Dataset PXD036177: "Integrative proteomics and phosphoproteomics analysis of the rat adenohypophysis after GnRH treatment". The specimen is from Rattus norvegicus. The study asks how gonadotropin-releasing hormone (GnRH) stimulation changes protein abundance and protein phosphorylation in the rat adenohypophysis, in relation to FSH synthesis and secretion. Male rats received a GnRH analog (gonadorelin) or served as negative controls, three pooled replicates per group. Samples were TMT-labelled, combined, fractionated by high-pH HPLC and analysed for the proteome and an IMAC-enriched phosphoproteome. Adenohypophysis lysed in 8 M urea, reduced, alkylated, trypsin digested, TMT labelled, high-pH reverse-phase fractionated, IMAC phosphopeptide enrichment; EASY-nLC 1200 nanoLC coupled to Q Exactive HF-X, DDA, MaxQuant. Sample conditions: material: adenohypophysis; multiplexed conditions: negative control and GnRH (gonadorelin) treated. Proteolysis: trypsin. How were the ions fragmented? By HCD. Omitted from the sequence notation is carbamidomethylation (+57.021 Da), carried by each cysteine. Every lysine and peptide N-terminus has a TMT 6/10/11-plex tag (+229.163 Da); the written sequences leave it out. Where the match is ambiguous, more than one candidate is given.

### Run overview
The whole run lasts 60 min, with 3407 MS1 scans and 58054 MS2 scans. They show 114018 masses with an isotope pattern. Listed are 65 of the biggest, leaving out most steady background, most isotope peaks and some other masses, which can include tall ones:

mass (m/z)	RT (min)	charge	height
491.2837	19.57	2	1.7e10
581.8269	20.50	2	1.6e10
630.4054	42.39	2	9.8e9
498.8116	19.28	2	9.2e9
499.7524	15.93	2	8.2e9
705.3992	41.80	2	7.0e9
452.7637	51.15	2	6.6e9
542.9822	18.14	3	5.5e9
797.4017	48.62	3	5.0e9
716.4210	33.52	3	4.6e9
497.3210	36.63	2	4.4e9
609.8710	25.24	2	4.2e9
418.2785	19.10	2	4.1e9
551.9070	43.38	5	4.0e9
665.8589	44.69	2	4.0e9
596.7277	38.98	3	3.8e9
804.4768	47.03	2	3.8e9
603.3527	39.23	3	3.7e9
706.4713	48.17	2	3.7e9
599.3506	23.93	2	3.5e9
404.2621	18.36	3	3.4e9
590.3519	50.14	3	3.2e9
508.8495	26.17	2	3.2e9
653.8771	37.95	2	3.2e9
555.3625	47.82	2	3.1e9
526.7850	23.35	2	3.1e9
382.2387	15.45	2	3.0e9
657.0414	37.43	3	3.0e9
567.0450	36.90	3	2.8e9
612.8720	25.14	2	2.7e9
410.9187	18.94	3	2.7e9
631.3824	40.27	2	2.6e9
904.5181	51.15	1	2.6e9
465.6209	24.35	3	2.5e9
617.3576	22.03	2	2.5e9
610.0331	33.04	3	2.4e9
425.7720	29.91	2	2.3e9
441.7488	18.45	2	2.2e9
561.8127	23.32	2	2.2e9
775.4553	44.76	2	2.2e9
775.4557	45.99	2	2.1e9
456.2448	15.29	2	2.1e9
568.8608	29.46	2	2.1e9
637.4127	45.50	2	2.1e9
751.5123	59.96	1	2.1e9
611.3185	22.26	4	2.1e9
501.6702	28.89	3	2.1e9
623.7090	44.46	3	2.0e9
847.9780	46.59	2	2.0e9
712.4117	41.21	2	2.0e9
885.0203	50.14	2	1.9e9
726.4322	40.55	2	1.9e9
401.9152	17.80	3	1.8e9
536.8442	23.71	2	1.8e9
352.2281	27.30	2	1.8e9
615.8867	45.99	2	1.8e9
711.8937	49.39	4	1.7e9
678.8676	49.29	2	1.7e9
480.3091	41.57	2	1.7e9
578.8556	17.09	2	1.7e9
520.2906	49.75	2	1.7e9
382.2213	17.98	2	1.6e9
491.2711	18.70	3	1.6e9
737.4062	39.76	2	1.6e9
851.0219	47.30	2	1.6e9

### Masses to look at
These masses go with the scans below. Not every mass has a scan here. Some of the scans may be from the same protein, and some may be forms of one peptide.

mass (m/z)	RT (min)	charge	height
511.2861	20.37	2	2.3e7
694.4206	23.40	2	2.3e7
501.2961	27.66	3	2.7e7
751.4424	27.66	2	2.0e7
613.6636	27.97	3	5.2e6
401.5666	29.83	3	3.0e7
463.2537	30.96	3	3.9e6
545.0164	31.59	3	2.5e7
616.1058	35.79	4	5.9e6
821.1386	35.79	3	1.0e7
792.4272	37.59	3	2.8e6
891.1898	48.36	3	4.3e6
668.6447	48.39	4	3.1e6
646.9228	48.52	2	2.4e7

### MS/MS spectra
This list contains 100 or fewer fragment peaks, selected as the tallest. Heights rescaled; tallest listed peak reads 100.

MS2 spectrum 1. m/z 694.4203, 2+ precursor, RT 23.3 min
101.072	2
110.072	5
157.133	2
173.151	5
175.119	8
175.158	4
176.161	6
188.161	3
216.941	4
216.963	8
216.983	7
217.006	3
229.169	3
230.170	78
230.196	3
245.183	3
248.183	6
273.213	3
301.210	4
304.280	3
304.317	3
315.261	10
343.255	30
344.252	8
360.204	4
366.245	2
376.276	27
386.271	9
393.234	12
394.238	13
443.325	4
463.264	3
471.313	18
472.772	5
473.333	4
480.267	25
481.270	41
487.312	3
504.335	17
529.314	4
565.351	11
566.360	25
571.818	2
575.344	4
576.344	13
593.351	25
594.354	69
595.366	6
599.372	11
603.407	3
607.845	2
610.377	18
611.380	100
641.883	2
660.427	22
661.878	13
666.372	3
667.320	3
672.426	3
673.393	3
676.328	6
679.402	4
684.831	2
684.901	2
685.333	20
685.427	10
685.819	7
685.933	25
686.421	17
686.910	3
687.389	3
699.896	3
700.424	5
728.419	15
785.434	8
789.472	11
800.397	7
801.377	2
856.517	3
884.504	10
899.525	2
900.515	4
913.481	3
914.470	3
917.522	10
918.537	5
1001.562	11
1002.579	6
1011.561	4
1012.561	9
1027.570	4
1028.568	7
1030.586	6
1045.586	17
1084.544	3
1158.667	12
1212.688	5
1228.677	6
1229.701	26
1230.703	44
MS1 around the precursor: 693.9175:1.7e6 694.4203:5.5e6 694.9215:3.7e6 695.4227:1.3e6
Identified fragments: 376.276 y_1, 504.335 y_2, 603.407 y_3, 660.427 y_4, 789.472 y_5, 917.522 y_6, 1045.586 y_7, 343.255 b_1, 471.313 b_2, 599.372 b_3, 728.419 b_4, 785.434 b_5, 884.504 b_6, 1012.561 b_7, 487.312 y_2-NH3, 899.525 y_6-H2O, 1027.570 y_7-H2O, 1028.568 y_7-NH3, 315.261 a_1, 443.325 a_2, 700.424 a_4, 101.072 Q immonium, 230.170 whole tag
ID: LQQEGVQK
Probability correct: 99%
Other possibilities: nothing close
Source protein: Kinectin 1 (Ktn1, A0A8I6A4W2)

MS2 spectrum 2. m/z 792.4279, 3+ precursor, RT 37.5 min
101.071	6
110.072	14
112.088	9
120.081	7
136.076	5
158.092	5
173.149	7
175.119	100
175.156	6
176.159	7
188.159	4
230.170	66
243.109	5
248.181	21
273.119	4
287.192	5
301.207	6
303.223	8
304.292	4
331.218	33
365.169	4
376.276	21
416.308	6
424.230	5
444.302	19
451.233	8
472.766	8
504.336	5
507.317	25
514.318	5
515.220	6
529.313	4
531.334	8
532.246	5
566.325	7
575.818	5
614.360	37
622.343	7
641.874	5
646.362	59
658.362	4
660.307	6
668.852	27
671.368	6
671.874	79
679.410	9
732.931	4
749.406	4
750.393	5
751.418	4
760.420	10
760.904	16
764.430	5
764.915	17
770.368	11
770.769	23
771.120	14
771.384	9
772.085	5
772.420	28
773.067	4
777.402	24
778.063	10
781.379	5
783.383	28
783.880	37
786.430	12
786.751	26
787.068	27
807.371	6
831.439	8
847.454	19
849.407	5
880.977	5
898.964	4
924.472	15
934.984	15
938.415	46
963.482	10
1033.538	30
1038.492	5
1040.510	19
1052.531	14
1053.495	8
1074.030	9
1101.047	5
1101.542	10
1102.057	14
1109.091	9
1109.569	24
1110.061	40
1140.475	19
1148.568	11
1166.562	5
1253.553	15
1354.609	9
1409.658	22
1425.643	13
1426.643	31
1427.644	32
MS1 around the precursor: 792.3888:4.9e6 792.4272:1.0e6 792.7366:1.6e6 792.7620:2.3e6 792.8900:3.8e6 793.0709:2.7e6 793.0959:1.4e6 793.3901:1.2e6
Identified fragments: 376.276 y_1, 507.317 y_2, 622.343 y_3, 750.393 y_4, 847.454 y_5, 424.230 y_5++, 1033.538 y_6, 1148.568 y_7, 287.192 b_1, 514.318 b_3, 658.362 b_5, 614.360 b_8++, 671.874 b_9++, 764.915 b_10++, 934.984 b_13++, 786.430 prec-H2O+++, 786.751 prec-NH3+++, 101.071 Q immonium, 230.170 whole tag
ID: GNLSGKPDDWPQDMK
Probability correct: 99%
Other possibilities: nothing close
Source protein: Leukocyte receptor cluster member 8 (Leng8, A0A8I6GKE0)
Apparently also in the isolation window: TISDMFQNQDR [z=2] - 175.119 y_1, 444.302 b_2, 531.334 b_3, 532.246 y_4, 646.362 b_4, 660.307 y_5, 777.402 b_5, 807.371 y_6, 924.472 b_6, 938.415 y_7, 1052.531 b_7, 1140.475 y_9, 1253.553 y_10, 1409.658 b_10

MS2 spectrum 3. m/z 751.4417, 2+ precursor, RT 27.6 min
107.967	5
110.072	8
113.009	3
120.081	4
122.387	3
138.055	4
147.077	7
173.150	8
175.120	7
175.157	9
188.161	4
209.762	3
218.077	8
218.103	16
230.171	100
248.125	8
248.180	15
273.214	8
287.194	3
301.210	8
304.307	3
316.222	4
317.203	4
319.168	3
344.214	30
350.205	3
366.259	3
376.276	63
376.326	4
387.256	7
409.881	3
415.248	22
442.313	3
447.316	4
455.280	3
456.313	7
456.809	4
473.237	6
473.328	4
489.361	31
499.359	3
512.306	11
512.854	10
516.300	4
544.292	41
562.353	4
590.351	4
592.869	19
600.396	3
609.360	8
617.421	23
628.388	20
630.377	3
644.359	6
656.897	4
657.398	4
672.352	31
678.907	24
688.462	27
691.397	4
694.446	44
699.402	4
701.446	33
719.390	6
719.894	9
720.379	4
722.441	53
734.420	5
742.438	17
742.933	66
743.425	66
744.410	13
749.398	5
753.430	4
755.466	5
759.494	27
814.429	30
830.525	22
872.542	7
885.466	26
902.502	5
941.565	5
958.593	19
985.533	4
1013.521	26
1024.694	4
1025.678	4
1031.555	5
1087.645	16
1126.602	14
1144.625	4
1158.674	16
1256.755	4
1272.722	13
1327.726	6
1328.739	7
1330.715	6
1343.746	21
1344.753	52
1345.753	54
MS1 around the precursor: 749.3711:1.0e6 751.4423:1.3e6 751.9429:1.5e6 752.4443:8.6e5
Identified fragments: 376.276 y_1, 489.361 y_2, 617.421 y_3, 688.462 y_4, 759.494 y_5, 830.525 y_6, 958.593 y_7, 1087.645 y_8, 1158.674 y_9, 344.214 b_1, 415.248 b_2, 544.292 b_3, 672.352 b_4, 814.429 b_6, 885.466 b_7, 1013.521 b_8, 1126.602 b_9, 600.396 y_3-NH3, 941.565 y_7-NH3, 316.222 a_1, 387.256 a_2, 516.300 a_3, 644.359 a_4, 985.533 a_8, 742.438 prec-H2O++, 742.933 prec-NH3++, 230.171 whole tag
ID: NAEQAAAQLK
Probability correct: 99%
Other possibilities: nothing close
Source protein: Kinectin 1 (Ktn1, A0A8I6A4W2)

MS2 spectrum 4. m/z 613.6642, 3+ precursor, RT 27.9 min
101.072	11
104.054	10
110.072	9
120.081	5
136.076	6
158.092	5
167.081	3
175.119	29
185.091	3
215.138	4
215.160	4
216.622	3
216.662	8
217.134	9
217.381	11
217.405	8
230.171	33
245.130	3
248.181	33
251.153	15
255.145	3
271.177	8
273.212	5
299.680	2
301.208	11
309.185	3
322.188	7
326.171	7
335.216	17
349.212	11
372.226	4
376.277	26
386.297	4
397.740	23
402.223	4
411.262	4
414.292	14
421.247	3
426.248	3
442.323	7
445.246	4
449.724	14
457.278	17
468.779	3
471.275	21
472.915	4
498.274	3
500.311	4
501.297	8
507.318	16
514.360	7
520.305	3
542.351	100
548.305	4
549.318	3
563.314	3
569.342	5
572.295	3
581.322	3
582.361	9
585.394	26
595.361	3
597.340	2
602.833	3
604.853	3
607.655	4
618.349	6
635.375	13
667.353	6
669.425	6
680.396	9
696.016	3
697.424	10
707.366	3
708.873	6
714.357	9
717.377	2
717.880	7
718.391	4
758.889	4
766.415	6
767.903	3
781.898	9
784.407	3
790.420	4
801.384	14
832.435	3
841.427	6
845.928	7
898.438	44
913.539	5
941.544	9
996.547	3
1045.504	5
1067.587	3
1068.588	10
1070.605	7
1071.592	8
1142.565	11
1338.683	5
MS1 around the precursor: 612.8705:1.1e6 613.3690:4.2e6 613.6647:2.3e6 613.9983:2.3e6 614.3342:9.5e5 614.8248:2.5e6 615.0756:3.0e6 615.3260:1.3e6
Identified fragments: 175.119 y_1, 426.248 y_4, 714.357 y_8, 801.384 y_9, 898.438 y_10, 449.724 y_10++, 1045.504 y_11, 1142.565 y_12, 1338.683 y_14, 501.297 b_2, 251.153 b_2++, 299.680 b_3++, 697.424 b_4, 349.212 b_4++, 397.740 b_5++, 941.544 b_6, 471.275 b_6++, 563.314 b_8++, 707.366 b_12++, 784.407 b_14++, 158.092 y_1-NH3, 255.145 y_2-NH3, 581.322 b_3-NH3, 680.396 b_4-NH3, 669.425 a_4, 607.655 prec-H2O+++, 120.081 F immonium, 230.171 whole tag
ID: RDPVPFPSGSSGPGPR
Probability correct: 99%
Other possibilities: nothing close
Source protein: RCG46680, isoform CRA_b (rCG_46680, A6IY09)

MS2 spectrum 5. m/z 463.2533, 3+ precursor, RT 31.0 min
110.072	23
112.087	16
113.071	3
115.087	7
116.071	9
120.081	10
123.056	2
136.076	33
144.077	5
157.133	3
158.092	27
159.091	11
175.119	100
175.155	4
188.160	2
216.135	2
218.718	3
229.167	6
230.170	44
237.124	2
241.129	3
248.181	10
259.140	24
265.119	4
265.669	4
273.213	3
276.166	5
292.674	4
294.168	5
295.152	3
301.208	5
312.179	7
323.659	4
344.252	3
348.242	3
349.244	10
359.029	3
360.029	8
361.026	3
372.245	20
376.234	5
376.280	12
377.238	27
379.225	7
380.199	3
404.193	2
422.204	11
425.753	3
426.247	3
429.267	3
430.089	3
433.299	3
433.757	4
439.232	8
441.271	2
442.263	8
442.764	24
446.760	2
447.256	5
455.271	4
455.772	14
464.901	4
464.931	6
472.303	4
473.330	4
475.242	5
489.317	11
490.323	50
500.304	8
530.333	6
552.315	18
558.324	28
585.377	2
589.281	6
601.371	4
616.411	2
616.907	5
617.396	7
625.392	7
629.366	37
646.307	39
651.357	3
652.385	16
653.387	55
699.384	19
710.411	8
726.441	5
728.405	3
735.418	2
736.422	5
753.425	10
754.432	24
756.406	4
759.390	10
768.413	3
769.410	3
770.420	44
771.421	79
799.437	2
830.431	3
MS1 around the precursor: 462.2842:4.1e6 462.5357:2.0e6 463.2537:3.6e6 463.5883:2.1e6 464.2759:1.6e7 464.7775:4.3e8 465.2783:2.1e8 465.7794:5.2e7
Identified fragments: 175.119 y_1, 312.179 y_2, 475.242 y_3, 589.281 y_4, 646.307 y_5, 323.659 y_5++, 759.390 y_6, 380.199 y_6++, 830.431 y_7, 301.208 b_1, 372.245 b_2, 558.324 b_3, 629.366 b_4, 158.092 y_1-NH3, 294.168 y_2-H2O, 295.152 y_2-NH3, 273.213 a_1, 344.252 a_2, 530.333 a_3, 601.371 a_4, 110.072 H immonium, 112.087 R-NH3 immonium, 136.076 Y immonium, 159.091 W immonium, 230.170 whole tag
ID: AAWALGNYHR
Probability correct: 99%
Other possibilities: nothing close
Source protein: Leukocyte receptor cluster member 8 (Leng8, A0A8I6GKE0)

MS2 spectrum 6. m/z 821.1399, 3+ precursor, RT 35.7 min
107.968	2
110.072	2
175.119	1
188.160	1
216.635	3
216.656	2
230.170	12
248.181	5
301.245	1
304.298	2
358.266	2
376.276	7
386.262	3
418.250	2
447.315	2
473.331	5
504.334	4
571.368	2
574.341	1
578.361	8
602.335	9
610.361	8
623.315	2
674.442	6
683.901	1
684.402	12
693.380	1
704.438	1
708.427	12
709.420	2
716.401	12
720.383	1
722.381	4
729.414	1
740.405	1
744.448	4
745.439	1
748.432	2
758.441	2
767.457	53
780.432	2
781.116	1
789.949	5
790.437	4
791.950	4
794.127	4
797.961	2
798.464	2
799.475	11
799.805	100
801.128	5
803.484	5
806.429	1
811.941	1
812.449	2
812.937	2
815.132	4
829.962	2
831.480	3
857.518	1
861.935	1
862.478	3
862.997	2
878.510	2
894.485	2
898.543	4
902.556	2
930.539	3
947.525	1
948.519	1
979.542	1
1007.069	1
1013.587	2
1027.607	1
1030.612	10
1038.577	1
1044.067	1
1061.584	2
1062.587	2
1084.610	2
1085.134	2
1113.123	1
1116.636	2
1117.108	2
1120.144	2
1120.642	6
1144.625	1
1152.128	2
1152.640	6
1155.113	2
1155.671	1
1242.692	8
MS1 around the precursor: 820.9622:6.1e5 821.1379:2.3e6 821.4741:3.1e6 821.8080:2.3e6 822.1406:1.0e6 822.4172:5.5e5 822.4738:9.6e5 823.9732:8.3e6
Identified fragments: 376.276 y_1, 504.334 y_2, 674.442 y_4, 803.484 y_5, 902.556 y_6, 1030.612 y_7, 1242.692 y_9, 930.539 y_12++, 1038.577 y_14++, 386.262 b_2, 602.335 b_4, 610.361 b_7++, 716.401 b_9++, 780.432 b_10++, 829.962 b_11++, 894.485 b_12++, 979.542 b_14++, 1013.587 y_7-NH3, 898.543 y_12-CH4SO++, 358.266 a_2, 574.341 a_4, 799.805 prec-CH4SO+++, 815.132 prec-H2O+++, 230.170 whole tag
ID: GVTDM(ox)IKPDQVEGIQK
Probability correct: 99%
Other possibilities: nothing close
Source protein: Kinectin 1 (Ktn1, A0A8I6A4W2)

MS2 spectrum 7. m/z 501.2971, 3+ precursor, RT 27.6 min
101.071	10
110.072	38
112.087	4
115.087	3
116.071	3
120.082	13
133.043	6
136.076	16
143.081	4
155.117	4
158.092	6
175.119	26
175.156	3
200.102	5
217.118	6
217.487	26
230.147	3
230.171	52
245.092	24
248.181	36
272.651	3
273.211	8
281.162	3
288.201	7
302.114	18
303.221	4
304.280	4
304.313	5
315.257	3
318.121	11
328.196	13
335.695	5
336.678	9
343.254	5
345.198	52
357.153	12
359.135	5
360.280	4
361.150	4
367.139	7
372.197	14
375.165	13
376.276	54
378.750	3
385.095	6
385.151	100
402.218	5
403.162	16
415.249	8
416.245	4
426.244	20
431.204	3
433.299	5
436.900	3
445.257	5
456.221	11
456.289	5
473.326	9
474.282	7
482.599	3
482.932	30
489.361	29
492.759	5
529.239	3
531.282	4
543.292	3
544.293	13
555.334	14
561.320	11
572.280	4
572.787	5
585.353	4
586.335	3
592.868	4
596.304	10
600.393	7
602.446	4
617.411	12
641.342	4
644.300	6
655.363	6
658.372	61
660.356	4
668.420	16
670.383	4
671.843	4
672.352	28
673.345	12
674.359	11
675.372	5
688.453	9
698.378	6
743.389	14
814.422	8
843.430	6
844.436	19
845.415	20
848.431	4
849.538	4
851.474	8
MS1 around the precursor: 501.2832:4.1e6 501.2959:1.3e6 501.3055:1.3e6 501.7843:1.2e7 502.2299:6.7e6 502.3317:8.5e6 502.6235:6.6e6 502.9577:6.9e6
The same neutral mass as scan 3, in a different charge state and at about the same time. The peaks in common include scan 3's b_2, b_3, b_4, b_6, y_1, y_2, y_3 and y_4.
Identified fragments: 376.276 y_1, 489.361 y_2, 617.411 y_3, 688.453 y_4, 415.249 b_2, 544.293 b_3, 672.352 b_4, 743.389 b_5, 814.422 b_6, 600.393 y_3-NH3, 101.071 Q immonium, 230.171 whole tag
ID: NAEQAAAQLK
Probability correct: 99%
Other possibilities: nothing close
Source protein: Kinectin 1 (Ktn1, A0A8I6A4W2)

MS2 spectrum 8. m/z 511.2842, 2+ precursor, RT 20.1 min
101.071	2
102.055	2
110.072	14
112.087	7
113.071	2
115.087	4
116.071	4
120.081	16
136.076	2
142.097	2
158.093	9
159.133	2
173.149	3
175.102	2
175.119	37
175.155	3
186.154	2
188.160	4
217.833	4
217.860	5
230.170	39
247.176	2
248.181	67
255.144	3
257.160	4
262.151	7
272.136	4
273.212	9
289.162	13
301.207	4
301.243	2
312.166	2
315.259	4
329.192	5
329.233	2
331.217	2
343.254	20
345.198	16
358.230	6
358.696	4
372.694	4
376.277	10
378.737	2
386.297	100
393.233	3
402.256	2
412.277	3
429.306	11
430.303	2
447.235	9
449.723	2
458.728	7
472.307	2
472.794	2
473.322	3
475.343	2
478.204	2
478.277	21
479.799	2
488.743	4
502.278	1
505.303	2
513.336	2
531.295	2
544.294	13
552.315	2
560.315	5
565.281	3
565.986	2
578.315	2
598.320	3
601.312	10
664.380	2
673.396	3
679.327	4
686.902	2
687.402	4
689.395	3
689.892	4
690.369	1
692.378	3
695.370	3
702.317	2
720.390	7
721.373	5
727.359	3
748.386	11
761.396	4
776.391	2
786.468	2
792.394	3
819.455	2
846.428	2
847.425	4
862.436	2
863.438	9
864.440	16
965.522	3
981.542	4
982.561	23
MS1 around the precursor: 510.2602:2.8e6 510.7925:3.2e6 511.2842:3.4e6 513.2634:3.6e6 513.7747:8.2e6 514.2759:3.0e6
Identified fragments: 175.119 y_1, 478.277 y_4, 721.373 y_7, 301.207 b_1, 358.230 b_2, 544.294 b_4, 601.312 b_5, 748.386 b_6, 158.093 y_1-NH3, 257.160 y_2-NH3, 273.212 a_1, 720.390 a_6, 502.278 prec-H2O++, 112.087 R-NH3 immonium, 120.081 F immonium, 230.170 whole tag
ID: AGADGFVR
Probability correct: 70%
Other possibilities: nothing close
Source protein: Protein HTATIP2 (Htatip2, B0BNF8), if the peptide is right

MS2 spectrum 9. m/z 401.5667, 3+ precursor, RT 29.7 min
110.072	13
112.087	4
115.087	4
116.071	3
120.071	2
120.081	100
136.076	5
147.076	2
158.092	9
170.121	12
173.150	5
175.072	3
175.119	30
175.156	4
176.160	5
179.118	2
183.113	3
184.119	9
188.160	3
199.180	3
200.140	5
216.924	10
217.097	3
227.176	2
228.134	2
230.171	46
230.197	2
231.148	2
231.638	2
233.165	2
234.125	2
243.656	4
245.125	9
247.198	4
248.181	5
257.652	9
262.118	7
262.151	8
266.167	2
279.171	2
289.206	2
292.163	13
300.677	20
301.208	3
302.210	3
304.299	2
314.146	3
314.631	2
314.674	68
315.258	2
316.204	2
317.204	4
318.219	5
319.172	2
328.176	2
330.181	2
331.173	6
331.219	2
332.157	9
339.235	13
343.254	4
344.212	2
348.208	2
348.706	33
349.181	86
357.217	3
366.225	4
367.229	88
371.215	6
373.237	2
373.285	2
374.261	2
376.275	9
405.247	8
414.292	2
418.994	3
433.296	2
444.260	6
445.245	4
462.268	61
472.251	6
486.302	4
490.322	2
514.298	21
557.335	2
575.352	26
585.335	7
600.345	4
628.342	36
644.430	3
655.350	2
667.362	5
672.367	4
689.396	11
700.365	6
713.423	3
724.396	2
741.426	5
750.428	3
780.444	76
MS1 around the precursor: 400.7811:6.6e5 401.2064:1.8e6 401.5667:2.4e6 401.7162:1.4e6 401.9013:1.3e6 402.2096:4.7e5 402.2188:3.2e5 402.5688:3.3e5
Identified fragments: 175.119 y_1, 262.151 y_2, 349.181 y_3, 462.268 y_4, 231.638 y_4++, 575.352 y_5, 689.396 y_6, 367.229 b_1, 184.119 b_1++, 514.298 b_2, 257.652 b_2++, 628.342 b_3, 314.674 b_3++, 741.426 b_4, 371.215 b_4++, 158.092 y_1-NH3, 245.125 y_2-NH3, 331.173 y_3-H2O, 332.157 y_3-NH3, 444.260 y_4-H2O, 445.245 y_4-NH3, 279.171 y_5-H2O++, 672.367 y_6-NH3, 724.396 b_4-NH3, 339.235 a_1, 486.302 a_2, 600.345 a_3, 147.076 internal-SS-CO, 175.072 internal-SS, 199.180 internal-LL-CO, 200.140 internal-NL-CO, 227.176 internal-LL, 228.134 internal-NL, 234.125 internal-FN-CO, 262.118 internal-FN, 110.072 H immonium, 112.087 R-NH3 immonium, 120.081 F immonium, 230.171 whole tag
ID: HFNLLSSR
Probability correct: 99%
Other possibilities: nothing close
Source protein: Protein HTATIP2 (Htatip2, B0BNF8)

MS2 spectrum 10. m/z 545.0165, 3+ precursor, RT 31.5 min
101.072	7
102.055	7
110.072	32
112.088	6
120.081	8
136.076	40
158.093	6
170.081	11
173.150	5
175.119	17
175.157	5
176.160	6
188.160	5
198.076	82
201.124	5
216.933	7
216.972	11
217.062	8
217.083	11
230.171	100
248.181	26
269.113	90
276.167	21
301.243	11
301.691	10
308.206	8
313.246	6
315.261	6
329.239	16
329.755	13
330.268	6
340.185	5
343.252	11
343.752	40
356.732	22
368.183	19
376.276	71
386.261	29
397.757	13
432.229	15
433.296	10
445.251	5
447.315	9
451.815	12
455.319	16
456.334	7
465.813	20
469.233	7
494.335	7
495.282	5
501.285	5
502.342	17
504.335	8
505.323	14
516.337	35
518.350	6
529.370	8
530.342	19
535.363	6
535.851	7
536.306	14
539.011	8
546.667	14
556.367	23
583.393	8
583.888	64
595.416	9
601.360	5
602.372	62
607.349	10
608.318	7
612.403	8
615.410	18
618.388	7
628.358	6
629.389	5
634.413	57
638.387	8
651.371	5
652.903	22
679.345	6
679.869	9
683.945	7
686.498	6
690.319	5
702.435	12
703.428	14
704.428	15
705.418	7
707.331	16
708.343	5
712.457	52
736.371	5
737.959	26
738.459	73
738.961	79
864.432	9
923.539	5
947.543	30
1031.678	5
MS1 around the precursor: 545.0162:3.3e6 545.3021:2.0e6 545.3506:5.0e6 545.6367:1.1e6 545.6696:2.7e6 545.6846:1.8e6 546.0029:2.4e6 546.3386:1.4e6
Identified fragments: 376.276 y_1, 505.323 y_2, 602.372 y_3, 301.691 y_3++, 947.543 y_6, 652.903 y_7++, 329.239 b_1, 686.498 b_2, 343.752 b_2++, 465.813 b_4++, 516.337 b_5++, 629.389 b_7++, 301.243 a_1, 539.011 prec-H2O+++, 102.055 E immonium, 120.081 F immonium, 230.171 whole tag
ID: VKPFTPEK
Probability correct: 99%
Other possibilities: nothing close
Source protein: HSPB1-associated protein 1 (Hspbap1, Q5BKC6)

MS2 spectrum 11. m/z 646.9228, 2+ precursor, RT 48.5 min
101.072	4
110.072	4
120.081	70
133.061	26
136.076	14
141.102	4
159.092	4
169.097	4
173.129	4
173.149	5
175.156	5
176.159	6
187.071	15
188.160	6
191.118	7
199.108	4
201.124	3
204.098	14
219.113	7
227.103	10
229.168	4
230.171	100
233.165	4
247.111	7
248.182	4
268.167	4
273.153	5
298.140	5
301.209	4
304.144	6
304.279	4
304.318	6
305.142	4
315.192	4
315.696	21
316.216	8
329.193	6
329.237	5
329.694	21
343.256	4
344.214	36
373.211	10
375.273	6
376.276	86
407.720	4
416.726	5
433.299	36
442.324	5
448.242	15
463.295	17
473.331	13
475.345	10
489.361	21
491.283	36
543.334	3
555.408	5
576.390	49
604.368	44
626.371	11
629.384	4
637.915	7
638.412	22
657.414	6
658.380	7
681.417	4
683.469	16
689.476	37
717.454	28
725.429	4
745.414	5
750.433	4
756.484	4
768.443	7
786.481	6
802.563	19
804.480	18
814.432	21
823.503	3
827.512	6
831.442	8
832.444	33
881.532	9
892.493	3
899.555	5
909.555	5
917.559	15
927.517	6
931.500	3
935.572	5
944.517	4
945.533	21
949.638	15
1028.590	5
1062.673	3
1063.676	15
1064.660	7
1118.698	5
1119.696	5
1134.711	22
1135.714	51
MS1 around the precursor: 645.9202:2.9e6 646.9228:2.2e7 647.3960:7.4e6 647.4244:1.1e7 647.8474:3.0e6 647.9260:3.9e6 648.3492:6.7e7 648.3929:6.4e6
Identified fragments: 376.276 y_1, 489.361 y_2, 576.390 y_3, 689.476 y_4, 802.563 y_5, 949.638 y_6, 344.214 b_1, 491.283 b_2, 604.368 b_3, 717.454 b_4, 804.480 b_5, 917.559 b_6, 786.481 b_5-H2O, 899.555 b_6-H2O, 316.216 a_1, 637.915 prec-H2O++, 638.412 prec-NH3++, 173.129 internal-LS-CO, 201.124 internal-LS, 120.081 F immonium, 230.171 whole tag
ID: NFLLSLK
Probability correct: 99%
Other possibilities: nothing close
Source protein: Kinectin 1 (Ktn1, A0A8I6A4W2)

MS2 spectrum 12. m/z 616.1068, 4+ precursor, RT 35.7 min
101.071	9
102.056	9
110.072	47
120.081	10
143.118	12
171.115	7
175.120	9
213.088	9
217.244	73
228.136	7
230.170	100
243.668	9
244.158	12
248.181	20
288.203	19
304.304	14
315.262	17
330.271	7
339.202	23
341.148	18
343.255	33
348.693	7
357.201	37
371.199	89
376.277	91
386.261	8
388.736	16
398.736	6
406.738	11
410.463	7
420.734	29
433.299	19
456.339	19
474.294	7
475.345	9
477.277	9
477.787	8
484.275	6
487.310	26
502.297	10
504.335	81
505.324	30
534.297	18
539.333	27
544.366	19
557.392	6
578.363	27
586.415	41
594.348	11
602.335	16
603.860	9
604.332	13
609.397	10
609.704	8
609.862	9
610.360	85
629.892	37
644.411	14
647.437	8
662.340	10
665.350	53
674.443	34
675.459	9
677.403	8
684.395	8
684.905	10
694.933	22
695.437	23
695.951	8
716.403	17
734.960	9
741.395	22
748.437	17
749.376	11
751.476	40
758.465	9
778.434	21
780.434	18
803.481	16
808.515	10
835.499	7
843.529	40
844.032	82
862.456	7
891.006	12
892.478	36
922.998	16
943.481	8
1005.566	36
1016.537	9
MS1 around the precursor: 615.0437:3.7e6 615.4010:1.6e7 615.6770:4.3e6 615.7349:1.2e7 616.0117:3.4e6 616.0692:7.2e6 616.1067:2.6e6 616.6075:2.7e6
Same neutral mass as scan 6, at another charge and at about the same time. Shared peaks include that scan's b_4, b_7++, b_9++, b_10++, y_1, y_2, y_4 and y_5.
Identified fragments: 376.277 y_1, 504.335 y_2, 674.443 y_4, 803.481 y_5, 386.261 b_2, 487.310 b_3, 602.335 b_4, 749.376 b_5, 862.456 b_6, 610.360 b_7++, 716.403 b_9++, 780.434 b_10++, 922.998 b_13++, 244.158 y_2-NH3++, 341.148 internal-PDQ, 101.071 Q immonium, 102.056 E immonium, 230.170 whole tag
ID: GVTDM(ox)IKPDQVEGIQK
Probability correct: 99%
Other possibilities: nothing close
Source protein: Kinectin 1 (Ktn1, A0A8I6A4W2)

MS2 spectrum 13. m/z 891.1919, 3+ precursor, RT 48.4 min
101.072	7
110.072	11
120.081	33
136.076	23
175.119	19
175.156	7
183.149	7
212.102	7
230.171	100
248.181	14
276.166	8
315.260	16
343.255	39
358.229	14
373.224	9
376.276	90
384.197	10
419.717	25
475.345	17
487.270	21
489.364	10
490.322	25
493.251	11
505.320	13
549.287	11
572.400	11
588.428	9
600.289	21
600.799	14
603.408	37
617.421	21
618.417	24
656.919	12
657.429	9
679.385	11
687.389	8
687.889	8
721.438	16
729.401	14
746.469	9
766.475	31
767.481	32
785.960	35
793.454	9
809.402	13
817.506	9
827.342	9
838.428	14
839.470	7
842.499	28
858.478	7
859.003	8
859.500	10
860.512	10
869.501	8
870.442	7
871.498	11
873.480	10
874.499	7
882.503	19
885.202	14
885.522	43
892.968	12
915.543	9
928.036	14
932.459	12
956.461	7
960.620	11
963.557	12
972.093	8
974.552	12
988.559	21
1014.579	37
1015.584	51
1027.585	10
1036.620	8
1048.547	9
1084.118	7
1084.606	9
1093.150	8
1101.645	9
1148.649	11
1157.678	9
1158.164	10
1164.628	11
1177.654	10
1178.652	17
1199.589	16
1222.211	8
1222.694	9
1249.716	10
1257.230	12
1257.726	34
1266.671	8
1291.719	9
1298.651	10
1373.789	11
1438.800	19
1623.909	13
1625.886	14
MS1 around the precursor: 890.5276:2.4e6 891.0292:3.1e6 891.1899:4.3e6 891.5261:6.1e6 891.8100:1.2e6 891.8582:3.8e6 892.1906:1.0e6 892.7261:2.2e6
Identified fragments: 376.276 y_1, 505.320 y_2, 746.469 y_4, 817.506 y_5, 988.559 y_7, 1101.645 y_8, 859.003 y_11++, 915.543 y_12++, 972.093 y_13++, 1036.620 y_14++, 1093.150 y_15++, 1157.678 y_16++, 358.229 b_1, 487.270 b_2, 729.401 b_4, 842.499 b_5, 656.919 b_7++, 721.438 b_8++, 785.960 b_9++, 928.036 b_12++, 963.557 b_13++, 1027.585 b_14++, 1084.118 b_15++, 1148.649 b_16++, 885.522 prec-NH3+++, 101.072 Q immonium, 230.171 whole tag, 859.500 y_11++ isotope
ID: QEIEILKEEIGNAQLEK
Probability correct: 99%
Other possibilities: nothing close
Source protein: Kinectin 1 (Ktn1, A0A8I6A4W2)

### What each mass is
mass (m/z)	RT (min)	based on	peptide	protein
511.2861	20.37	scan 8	AGADGFVR (uncertain)	Htatip2, if the peptide is right
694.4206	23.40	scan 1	LQQEGVQK	Ktn1
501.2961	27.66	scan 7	NAEQAAAQLK	Ktn1
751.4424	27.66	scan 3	NAEQAAAQLK	Ktn1
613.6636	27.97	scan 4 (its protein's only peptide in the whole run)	RDPVPFPSGSSGPGPR	RCG46680, isoform CRA_b (A6IY09) (rests on one peptide)
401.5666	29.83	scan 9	HFNLLSSR	Htatip2
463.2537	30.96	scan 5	AAWALGNYHR	Leng8
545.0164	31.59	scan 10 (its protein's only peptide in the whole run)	VKPFTPEK	Hspbap1 (rests on one peptide)
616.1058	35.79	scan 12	GVTDM(ox)IKPDQVEGIQK	Ktn1
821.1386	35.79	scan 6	GVTDM(ox)IKPDQVEGIQK	Ktn1
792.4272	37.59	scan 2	GNLSGKPDDWPQDMK	Leng8
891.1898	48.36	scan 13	QEIEILKEEIGNAQLEK	Ktn1
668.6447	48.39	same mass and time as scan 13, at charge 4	QEIEILKEEIGNAQLEK	Ktn1
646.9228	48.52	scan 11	NFLLSLK	Ktn1

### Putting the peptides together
- Scans 1, 3, 6, 7, 11, 12 and 13: 5 peptides of Kinectin 1 (Ktn1, A0A8I6A4W2). These scans cover residues 252-267, 288-294, 471-478, 480-489 and 838-854 of its 1325 residues.
- Scans 2 and 5: 2 peptides of Leukocyte receptor cluster member 8 (Leng8, A0A8I6GKE0). These scans cover residues 281-295 and 722-731 of its 863 residues.